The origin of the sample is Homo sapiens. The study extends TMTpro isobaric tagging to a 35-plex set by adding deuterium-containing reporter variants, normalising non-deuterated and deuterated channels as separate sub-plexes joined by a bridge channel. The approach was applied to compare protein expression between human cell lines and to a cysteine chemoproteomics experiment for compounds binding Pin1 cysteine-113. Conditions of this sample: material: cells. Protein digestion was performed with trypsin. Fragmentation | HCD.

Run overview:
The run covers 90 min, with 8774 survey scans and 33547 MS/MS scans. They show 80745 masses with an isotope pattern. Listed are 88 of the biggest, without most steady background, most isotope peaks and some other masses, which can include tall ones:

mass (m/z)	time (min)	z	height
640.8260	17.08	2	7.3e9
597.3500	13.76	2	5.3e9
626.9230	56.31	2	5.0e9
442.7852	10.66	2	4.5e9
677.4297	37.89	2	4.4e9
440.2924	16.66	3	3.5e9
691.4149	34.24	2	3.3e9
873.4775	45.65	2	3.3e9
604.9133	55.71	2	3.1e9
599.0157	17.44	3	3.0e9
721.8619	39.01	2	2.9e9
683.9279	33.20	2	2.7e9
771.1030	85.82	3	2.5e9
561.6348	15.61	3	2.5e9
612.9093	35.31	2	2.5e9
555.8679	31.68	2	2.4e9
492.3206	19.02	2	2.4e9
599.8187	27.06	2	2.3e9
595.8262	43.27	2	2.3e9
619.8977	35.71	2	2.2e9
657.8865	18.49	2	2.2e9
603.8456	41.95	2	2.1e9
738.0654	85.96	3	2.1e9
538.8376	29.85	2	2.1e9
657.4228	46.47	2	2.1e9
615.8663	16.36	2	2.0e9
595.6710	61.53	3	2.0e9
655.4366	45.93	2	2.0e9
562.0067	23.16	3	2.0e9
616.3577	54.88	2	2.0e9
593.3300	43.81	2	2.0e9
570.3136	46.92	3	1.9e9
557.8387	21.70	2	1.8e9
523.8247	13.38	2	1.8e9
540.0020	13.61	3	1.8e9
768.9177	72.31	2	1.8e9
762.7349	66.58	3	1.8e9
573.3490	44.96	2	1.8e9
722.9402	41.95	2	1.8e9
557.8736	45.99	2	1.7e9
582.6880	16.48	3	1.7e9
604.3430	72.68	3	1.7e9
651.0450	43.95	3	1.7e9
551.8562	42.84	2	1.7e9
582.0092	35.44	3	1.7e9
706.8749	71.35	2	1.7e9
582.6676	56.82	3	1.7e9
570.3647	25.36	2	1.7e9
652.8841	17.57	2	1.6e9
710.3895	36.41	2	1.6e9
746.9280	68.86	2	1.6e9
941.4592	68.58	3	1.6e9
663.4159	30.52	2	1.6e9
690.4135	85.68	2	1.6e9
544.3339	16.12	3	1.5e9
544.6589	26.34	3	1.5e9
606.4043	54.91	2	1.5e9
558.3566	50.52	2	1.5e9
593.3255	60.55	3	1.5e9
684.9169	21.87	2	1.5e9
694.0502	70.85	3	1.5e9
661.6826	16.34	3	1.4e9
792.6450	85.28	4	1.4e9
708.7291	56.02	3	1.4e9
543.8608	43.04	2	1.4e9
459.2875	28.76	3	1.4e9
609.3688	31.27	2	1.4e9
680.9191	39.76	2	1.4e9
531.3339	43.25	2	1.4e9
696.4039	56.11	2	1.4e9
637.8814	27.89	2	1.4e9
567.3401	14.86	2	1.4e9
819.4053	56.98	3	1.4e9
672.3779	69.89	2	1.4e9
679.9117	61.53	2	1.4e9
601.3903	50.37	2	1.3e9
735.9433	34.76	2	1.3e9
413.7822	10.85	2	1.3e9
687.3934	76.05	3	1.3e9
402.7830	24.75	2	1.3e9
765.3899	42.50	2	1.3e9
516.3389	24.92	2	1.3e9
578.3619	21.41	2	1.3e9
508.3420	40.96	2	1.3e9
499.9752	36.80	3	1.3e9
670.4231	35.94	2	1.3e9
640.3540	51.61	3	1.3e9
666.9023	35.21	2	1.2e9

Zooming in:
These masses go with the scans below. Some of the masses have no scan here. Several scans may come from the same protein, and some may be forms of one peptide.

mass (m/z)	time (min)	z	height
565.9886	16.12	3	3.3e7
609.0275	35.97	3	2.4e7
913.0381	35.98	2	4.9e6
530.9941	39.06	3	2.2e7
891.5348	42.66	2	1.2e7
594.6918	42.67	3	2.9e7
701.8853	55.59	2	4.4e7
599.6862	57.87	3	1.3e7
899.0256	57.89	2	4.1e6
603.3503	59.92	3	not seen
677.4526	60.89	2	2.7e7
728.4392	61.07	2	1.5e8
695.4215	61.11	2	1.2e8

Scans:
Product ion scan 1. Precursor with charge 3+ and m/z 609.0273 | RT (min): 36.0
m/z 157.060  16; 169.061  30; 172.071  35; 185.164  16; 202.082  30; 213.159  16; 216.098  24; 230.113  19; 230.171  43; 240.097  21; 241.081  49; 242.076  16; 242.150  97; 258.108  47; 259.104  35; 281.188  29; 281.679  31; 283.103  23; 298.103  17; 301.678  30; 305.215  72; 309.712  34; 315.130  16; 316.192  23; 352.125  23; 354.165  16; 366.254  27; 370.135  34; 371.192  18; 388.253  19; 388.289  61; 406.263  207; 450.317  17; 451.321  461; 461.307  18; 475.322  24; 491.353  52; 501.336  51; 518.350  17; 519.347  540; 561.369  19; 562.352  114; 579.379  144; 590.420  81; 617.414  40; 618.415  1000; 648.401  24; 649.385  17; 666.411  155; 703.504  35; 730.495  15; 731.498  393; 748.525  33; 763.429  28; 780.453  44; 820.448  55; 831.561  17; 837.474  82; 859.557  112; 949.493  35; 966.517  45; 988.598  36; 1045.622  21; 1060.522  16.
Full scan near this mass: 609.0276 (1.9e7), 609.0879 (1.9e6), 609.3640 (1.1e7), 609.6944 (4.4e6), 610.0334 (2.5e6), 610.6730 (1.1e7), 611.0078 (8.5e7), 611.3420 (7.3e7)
Ranking:
1. [TMTpro]-TIVLQEGNSQK[TMTpro] (confident)
Peak annotations: 618.415 = b_3, 519.347 = b_2, 451.321 = y_1, 731.498 = b_4, 406.263 = b_1, 666.411 = y_3, 579.379 = y_2, 562.352 = y_2-NH3, 859.557 = b_5, 242.150 = int(LQ), 837.474 = y_5, 590.420 = a_3, 305.215 = whole tag, 820.448 = y_5-NH3, 491.353 = a_2, 501.336 = b_2-H2O, 258.108 = int(QE), 966.517 = y_6, 780.453 = y_4, 988.598 = b_6, 703.504 = a_4, 259.104 = int(GNS), 949.493 = y_6-NH3, 172.071 = int(GN), 281.679 = y_2-NH3++, 202.082 = int(NS), 763.429 = y_4-NH3, 648.401 = y_3-H2O, 216.098 = int(SQ), 1045.622 = b_7, 240.097 = int(QE-H2O), 561.369 = y_2-H2O, 230.113 = int(QE-CO), 371.192 = int(LQE), 831.561 = a_5, 649.385 = y_3-NH3, 185.164 = int(IV-CO), 315.130 = int(QEG), 213.159 = int(IV)

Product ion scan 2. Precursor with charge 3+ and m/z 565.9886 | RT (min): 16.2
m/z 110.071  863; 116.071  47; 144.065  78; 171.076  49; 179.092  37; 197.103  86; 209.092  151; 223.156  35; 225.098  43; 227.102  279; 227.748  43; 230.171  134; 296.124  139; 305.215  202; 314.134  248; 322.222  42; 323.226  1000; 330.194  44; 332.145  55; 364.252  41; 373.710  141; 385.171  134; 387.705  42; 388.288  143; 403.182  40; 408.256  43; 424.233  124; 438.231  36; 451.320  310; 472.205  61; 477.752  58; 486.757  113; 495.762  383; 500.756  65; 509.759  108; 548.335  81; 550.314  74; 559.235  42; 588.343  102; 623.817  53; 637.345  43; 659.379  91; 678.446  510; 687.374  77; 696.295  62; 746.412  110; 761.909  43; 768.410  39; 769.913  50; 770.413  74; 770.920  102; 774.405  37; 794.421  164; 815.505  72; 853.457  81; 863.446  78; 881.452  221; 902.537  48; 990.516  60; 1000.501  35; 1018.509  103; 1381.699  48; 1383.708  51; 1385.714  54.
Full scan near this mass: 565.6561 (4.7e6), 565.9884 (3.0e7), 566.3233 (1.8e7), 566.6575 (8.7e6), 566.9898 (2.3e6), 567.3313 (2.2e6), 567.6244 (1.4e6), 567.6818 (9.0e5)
Ranking: unidentified

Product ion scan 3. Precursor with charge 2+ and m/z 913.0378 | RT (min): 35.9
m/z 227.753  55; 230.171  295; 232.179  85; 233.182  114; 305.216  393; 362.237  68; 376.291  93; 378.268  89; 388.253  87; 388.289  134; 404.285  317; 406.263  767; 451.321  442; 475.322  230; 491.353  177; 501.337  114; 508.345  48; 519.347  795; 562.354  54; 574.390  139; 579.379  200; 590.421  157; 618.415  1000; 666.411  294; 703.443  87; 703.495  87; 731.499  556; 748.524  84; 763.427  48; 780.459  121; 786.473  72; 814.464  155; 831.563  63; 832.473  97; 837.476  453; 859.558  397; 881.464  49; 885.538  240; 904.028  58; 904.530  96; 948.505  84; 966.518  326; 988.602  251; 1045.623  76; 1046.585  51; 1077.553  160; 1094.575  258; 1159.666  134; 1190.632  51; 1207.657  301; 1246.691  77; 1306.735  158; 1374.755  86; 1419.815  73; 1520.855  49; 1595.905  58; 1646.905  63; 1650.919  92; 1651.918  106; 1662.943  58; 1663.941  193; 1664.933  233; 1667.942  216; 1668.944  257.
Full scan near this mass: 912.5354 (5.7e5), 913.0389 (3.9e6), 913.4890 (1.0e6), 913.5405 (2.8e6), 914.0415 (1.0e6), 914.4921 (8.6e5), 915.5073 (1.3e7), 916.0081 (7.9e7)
Same neutral mass as scan 1, in a different charge state and at about the same time. The peaks in common include that scan's b_6, b_7, y_1, y_2, y_3, y_4, y_5 and y_6.
Ranking:
1. [TMTpro]-TIVLQEGNSQK[TMTpro] (confident)
Peak annotations: 618.415 = b_3, 519.347 = b_2, 406.263 = b_1, 731.499 = b_4, 837.476 = y_5, 451.321 = y_1, 859.558 = b_5, 305.216 = whole tag, 966.518 = y_6, 1207.657 = y_8, 666.411 = y_3, 1094.575 = y_7, 988.602 = b_6, 579.379 = y_2, 491.353 = a_2, 1077.553 = y_7-NH3, 1306.735 = y_9, 590.421 = a_3, 1159.666 = b_8, 780.459 = y_4, 501.337 = b_2-H2O, 904.530 = prec-NH3++, 378.268 = a_1, 1374.755 = b_10, 948.505 = y_6-H2O, 1246.691 = b_9, 1045.623 = b_7, 1419.815 = y_10, 831.563 = a_5, 904.028 = prec-H2O++, 562.354 = y_2-NH3, 1190.632 = y_8-NH3, 763.427 = y_4-NH3

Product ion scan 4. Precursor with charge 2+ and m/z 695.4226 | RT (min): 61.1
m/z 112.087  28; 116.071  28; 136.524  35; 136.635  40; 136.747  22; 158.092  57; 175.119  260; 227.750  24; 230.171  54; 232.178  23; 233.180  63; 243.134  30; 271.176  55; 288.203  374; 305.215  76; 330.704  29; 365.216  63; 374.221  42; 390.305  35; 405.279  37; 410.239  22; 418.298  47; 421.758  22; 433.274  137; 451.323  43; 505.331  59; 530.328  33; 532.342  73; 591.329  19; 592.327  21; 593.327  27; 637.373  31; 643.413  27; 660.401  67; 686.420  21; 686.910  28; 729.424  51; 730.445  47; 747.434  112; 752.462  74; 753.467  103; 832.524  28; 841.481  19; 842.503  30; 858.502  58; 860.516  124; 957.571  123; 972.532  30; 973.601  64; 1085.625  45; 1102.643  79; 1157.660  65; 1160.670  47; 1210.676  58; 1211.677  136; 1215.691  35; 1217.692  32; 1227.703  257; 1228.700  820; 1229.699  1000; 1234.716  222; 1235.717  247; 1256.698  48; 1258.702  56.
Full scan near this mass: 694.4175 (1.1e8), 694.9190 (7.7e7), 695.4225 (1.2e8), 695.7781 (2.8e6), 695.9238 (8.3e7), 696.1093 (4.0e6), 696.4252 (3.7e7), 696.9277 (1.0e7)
Ranking:
1. [TMTpro]-QVQSLLELR (confident)
Peak annotations: 288.203 = y_2, 175.119 = y_1, 433.274 = b_1, 860.516 = b_5, 957.571 = y_8, 747.434 = b_4, 1102.643 = b_7, 305.215 = whole tag, 532.342 = b_2, 660.401 = b_3, 973.601 = b_6, 858.502 = y_7, 158.092 = y_1-NH3, 271.176 = y_2-NH3, 729.424 = b_4-H2O, 730.445 = y_6, 405.279 = a_1, 530.328 = y_4, 842.503 = b_5-H2O, 112.087 = immonium R-NH3, 686.910 = prec-NH3++, 832.524 = a_5, 643.413 = y_5, 686.420 = prec-H2O++, 841.481 = y_7-NH3

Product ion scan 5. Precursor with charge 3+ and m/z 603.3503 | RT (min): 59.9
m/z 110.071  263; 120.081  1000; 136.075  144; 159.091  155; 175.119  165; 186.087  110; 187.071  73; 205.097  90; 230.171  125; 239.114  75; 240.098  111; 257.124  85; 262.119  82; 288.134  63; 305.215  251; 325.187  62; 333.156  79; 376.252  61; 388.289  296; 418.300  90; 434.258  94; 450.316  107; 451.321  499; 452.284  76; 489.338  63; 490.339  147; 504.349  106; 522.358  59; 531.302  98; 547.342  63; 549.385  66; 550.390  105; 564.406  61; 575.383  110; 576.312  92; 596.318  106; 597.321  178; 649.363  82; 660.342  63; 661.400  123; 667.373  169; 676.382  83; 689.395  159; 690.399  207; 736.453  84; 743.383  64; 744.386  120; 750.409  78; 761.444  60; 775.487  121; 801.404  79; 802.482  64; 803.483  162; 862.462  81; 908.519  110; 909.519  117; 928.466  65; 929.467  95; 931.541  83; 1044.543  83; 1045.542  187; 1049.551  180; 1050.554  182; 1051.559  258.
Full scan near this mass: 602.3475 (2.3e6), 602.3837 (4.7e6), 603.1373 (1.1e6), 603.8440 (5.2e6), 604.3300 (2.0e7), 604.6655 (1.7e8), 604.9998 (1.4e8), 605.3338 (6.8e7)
Ranking:
1. [TMTpro]-FQSIAGLSTM[Oxidation]K[TMTpro] selected as M+1 (tentative)
Peak annotations: 120.081 = immonium F, 451.321 = y_1, 305.215 = whole tag, 667.373 = b_3, 909.519 = b_6 isotope, 908.519 = b_6, 649.363 = b_3-H2O, 452.284 = b_1

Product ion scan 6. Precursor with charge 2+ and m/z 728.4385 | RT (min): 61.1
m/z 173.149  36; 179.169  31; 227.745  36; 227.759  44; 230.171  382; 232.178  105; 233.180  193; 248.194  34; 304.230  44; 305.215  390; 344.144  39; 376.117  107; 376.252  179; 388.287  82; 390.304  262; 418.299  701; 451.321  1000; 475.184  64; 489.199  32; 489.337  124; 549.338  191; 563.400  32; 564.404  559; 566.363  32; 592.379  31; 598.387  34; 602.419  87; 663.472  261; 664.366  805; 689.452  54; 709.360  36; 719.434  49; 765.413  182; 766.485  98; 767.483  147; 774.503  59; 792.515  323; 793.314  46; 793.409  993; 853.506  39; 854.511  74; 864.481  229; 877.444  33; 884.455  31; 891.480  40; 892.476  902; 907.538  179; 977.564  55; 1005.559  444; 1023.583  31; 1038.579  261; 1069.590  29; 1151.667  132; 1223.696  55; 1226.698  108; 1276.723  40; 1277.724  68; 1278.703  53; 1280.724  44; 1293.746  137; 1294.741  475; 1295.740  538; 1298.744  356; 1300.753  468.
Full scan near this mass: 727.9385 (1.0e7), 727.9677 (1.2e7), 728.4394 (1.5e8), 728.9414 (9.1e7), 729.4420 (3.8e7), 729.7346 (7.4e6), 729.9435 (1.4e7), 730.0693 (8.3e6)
Ranking:
1. [TMTpro]-LMDEVIK[TMTpro] (confident)
Peak annotations: 451.321 = y_1, 793.409 = b_4, 892.476 = b_5, 664.366 = b_3, 418.299 = b_1, 564.404 = y_2, 1005.559 = b_6, 305.215 = whole tag, 792.515 = y_4, 390.304 = a_1, 663.472 = y_3, 1038.579 = y_6, 864.481 = a_5, 549.338 = b_2, 765.413 = a_4, 907.538 = y_5, 376.117 = int(MDE), 475.184 = int(MDEV), 774.503 = y_4-H2O, 977.564 = a_6, 719.434 = prec-H2O++, 344.144 = int(DEV)

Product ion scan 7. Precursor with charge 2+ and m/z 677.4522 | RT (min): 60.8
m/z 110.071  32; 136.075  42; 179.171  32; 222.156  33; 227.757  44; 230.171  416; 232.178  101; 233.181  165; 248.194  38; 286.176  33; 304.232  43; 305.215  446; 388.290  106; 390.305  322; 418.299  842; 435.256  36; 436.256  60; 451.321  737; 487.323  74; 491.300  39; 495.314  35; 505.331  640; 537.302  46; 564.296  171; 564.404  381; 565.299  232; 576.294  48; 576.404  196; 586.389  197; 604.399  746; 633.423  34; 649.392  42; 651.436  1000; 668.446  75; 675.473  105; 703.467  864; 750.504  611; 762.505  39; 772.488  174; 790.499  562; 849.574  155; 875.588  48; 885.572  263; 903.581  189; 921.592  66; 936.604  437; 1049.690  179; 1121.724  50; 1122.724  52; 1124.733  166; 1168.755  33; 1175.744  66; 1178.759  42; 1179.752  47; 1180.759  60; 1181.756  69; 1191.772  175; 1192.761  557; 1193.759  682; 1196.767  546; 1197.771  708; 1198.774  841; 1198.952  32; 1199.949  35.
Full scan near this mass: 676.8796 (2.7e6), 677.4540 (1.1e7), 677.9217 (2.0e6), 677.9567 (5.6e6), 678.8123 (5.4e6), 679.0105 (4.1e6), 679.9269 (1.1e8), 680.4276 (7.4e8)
Ranking:
1. [TMTpro]-LSVVSLK[TMTpro] (confident)
Peak annotations: 651.436 = y_3, 703.467 = b_4, 418.299 = b_1, 604.399 = b_3, 451.321 = y_1, 505.331 = b_2, 750.504 = y_4, 790.499 = b_5, 305.215 = whole tag, 936.604 = y_6, 564.404 = y_2, 390.305 = a_1, 885.572 = b_6-H2O, 586.389 = b_3-H2O, 576.404 = a_3, 903.581 = b_6, 772.488 = b_5-H2O, 849.574 = y_5, 675.473 = a_4, 668.446 = prec-H2O++, 487.323 = b_2-H2O, 875.588 = a_6, 762.505 = a_5, 633.423 = y_3-H2O, 286.176 = int(SVV)

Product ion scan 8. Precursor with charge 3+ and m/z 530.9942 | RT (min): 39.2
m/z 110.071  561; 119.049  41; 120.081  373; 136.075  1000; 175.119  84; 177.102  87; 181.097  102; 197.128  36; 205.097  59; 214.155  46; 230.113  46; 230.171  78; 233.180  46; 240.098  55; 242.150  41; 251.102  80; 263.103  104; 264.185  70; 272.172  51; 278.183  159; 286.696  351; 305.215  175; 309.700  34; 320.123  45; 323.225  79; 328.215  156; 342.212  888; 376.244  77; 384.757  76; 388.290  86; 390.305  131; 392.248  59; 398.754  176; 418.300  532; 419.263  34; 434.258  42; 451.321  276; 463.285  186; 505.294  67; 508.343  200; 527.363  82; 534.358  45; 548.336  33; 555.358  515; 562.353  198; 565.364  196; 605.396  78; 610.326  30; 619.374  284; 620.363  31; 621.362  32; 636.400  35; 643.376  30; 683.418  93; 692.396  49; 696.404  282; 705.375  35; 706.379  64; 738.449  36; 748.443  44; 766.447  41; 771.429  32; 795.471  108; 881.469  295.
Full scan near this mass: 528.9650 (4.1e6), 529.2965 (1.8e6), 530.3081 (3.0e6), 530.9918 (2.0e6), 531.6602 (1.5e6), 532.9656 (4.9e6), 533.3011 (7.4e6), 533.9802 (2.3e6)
Ranking:
1. [TMTpro]-LHQLVMNK[TMTpro] (confident)
Peak annotations: 342.212 = b_3++, 110.071 = immonium H, 418.300 = b_1, 555.358 = b_2, 696.404 = y_3, 451.321 = y_1, 565.364 = y_2, 398.754 = b_4++, 305.215 = whole tag, 278.183 = b_2++, 390.305 = a_1, 795.471 = y_4, 683.418 = b_3, 527.363 = a_2, 505.294 = b_6-NH3++, 214.155 = int(QL-CO), 242.150 = int(QL), 548.336 = y_2-NH3

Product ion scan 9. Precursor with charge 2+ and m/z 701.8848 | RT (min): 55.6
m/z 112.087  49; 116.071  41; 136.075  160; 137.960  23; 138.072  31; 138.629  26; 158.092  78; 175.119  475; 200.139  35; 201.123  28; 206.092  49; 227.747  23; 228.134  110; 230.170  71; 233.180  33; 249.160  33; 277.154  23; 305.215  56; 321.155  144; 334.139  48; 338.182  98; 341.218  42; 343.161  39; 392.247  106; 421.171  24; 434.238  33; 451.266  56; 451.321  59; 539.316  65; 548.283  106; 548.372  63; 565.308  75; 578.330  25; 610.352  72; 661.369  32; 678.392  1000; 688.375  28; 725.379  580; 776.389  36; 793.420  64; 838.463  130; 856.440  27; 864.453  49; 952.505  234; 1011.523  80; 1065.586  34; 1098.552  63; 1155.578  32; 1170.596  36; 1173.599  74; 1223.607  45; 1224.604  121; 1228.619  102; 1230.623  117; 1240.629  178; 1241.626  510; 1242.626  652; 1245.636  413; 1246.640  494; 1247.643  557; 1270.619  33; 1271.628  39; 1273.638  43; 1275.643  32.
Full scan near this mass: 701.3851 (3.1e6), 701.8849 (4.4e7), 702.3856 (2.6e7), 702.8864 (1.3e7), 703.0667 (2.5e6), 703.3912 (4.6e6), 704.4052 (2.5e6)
Ranking:
1. [TMTpro]-SFADINLYR (confident)
Peak annotations: 678.392 = y_5, 725.379 = b_4, 175.119 = y_1, 952.505 = b_6, 136.075 = immonium Y, 321.155 = y_2-NH3, 838.463 = b_5, 228.134 = int(IN), 548.283 = y_4-NH3, 392.247 = b_1, 338.182 = y_2, 1011.523 = y_8, 158.092 = y_1-NH3, 565.308 = y_4, 610.352 = b_3, 539.316 = b_2, 793.420 = y_6, 451.266 = y_3, 305.215 = whole tag, 112.087 = immonium R-NH3, 864.453 = y_7, 334.139 = int(FAD), 341.218 = int(INL), 343.161 = int(DIN), 776.389 = y_6-NH3, 200.139 = int(IN-CO), 1065.586 = b_7, 249.160 = int(LY-CO), 434.238 = y_3-NH3, 661.369 = y_5-NH3, 277.154 = int(LY)

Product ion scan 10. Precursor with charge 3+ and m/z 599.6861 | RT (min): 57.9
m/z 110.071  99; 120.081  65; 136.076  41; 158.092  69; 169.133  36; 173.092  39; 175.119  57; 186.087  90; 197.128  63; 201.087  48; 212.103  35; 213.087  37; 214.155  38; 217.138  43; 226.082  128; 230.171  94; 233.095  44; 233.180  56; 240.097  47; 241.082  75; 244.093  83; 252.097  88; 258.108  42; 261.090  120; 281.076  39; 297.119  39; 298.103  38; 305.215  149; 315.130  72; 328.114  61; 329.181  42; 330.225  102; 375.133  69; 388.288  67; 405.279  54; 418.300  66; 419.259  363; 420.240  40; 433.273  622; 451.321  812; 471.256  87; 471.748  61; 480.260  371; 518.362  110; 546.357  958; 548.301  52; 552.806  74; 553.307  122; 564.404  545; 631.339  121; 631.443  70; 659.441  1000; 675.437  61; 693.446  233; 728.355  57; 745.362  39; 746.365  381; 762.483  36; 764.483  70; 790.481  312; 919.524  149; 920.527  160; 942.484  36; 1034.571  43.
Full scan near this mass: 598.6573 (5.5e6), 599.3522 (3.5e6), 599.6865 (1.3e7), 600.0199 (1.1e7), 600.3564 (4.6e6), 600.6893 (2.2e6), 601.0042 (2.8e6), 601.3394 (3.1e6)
Ranking:
1. [TMTpro]-QILMENAELK[TMTpro] (confident)
Peak annotations: 659.441 = b_3, 546.357 = b_2, 451.321 = y_1, 433.273 = b_1, 564.404 = y_2, 790.481 = b_4, 693.446 = y_3, 920.527 = b_5 isotope, 305.215 = whole tag, 919.524 = b_5, 226.082 = int(EN-H2O), 261.090 = int(ME), 518.362 = a_2, 186.087 = int(NA), 244.093 = int(EN), 315.130 = int(ENA), 631.443 = a_3, 764.483 = y_4, 158.092 = int(NA-CO), 375.133 = int(MEN), 675.437 = y_3-H2O, 405.279 = a_1, 201.087 = int(AE), 233.095 = int(ME-CO), 297.119 = int(ENA-H2O), 173.092 = int(AE-CO), 762.483 = a_4

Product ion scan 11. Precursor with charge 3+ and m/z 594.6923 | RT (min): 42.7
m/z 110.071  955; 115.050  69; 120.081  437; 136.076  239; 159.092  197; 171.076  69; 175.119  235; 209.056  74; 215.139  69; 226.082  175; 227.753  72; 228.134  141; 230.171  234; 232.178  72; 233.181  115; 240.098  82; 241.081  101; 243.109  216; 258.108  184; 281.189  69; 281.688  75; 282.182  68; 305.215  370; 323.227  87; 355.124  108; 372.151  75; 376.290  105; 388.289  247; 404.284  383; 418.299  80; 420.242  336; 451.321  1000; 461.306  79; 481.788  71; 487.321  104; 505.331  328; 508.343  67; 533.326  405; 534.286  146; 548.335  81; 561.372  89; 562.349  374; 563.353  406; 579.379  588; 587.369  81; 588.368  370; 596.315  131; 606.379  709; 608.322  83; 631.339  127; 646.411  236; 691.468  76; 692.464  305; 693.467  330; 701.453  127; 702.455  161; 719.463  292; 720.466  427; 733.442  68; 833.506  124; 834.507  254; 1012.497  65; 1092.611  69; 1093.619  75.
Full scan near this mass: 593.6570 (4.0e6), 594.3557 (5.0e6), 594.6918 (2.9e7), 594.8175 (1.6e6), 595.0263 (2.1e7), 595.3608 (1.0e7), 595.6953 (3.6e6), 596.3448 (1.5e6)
Ranking:
1. [TMTpro]-VTTINQEIQK[TMTpro] (confident)
Peak annotations: 451.321 = y_1, 606.379 = b_3, 579.379 = y_2, 404.284 = b_1, 562.349 = y_2-NH3, 305.215 = whole tag, 588.368 = b_3-H2O, 505.331 = b_2, 692.464 = y_3, 719.463 = b_4, 701.453 = b_4-H2O, 833.506 = b_5, 376.290 = a_1, 487.321 = b_2-H2O, 561.372 = y_2-H2O, 691.468 = a_4, 372.151 = int(NQE)

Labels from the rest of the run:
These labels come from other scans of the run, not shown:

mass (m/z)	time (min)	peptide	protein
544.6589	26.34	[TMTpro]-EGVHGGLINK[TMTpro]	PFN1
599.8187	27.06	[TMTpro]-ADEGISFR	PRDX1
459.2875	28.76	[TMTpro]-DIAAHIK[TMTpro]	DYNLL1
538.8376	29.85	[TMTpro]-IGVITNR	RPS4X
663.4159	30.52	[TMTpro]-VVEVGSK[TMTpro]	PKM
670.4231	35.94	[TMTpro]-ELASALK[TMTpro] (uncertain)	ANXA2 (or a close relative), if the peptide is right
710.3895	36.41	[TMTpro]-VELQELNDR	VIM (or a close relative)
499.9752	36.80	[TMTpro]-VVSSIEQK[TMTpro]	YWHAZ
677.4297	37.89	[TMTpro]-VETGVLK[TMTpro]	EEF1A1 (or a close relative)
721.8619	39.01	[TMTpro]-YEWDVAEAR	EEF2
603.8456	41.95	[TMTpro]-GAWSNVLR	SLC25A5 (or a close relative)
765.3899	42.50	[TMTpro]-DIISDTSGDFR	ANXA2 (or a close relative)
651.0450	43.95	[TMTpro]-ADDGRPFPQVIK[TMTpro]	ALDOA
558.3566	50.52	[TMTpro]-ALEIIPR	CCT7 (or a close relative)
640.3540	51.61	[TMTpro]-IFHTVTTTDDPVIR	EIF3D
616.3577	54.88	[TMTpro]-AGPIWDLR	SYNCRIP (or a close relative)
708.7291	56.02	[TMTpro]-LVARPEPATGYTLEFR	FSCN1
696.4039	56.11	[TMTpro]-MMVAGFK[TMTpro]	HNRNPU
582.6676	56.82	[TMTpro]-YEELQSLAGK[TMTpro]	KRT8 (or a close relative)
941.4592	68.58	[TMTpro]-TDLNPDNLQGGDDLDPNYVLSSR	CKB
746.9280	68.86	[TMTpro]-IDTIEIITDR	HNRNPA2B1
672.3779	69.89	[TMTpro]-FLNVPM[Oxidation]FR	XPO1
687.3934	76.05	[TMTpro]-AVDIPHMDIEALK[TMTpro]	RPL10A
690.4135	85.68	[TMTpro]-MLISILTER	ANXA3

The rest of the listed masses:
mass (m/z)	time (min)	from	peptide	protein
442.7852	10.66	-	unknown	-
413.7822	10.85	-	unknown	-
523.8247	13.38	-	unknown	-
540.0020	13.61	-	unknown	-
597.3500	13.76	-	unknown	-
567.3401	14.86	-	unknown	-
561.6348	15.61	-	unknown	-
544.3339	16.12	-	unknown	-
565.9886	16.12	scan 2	unknown	-
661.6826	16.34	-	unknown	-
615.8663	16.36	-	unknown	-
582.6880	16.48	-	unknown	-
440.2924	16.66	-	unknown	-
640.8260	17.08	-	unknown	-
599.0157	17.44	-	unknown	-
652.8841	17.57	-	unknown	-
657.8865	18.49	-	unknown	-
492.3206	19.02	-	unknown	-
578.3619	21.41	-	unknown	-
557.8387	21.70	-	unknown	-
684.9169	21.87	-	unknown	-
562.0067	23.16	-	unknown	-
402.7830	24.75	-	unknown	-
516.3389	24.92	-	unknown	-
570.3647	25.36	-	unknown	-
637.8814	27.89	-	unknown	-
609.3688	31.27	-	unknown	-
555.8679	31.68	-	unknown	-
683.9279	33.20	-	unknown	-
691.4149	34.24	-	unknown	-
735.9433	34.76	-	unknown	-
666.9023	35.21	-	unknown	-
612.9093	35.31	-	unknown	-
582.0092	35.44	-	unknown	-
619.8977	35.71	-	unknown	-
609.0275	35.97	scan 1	[TMTpro]-TIVLQEGNSQK[TMTpro]	NUF2
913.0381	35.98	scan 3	[TMTpro]-TIVLQEGNSQK[TMTpro]	NUF2
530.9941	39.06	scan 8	[TMTpro]-LHQLVMNK[TMTpro]	SSX2IP (or a close relative)
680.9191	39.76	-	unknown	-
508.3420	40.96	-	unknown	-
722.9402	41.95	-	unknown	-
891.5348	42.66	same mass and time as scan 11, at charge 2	[TMTpro]-VTTINQEIQK[TMTpro]	NUF2
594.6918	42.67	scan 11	[TMTpro]-VTTINQEIQK[TMTpro]	NUF2
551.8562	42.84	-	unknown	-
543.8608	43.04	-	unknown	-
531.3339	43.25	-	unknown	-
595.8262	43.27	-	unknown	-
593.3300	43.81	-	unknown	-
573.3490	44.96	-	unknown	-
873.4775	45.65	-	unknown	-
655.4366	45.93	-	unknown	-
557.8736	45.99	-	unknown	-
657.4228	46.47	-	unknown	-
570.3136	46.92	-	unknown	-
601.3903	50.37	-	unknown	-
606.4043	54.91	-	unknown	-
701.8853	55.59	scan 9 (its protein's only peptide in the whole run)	[TMTpro]-SFADINLYR	NRAS (rests on one peptide)
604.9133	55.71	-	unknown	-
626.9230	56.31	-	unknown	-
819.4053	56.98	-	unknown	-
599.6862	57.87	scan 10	[TMTpro]-QILMENAELK[TMTpro]	SSX2IP (or a close relative)
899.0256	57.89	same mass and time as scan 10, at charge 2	[TMTpro]-QILMENAELK[TMTpro]	SSX2IP (or a close relative)
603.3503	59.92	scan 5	[TMTpro]-FQSIAGLSTM[Oxidation]K[TMTpro] selected as M+1 (only a guess)	SMC6, if the peptide is right
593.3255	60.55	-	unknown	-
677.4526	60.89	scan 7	[TMTpro]-LSVVSLK[TMTpro]	NUF2
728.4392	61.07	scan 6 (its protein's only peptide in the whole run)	[TMTpro]-LMDEVIK[TMTpro]	EXOSC8 (rests on one peptide)
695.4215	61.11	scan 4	[TMTpro]-QVQSLLELR	PLCB3
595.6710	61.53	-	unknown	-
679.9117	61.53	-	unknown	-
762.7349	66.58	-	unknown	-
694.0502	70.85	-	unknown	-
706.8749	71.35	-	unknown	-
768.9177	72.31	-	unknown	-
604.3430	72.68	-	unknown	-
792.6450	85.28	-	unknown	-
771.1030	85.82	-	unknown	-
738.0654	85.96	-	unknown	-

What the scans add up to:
- Scans 1, 3, 7 and 11: 3 peptides of Kinetochore protein Nuf2 (NUF2, Q9BZD4). These scans cover residues 202-212, 228-234 and 391-400 of its 464 residues.
- Scans 8 and 10: 2 peptides of Isoform 2 of Afadin- and alpha-actinin-binding protein (SSX2IP, Q9Y2D8-2). These scans cover residues 212-219 and 269-278 of its 560 residues. Each could also come from a close relative.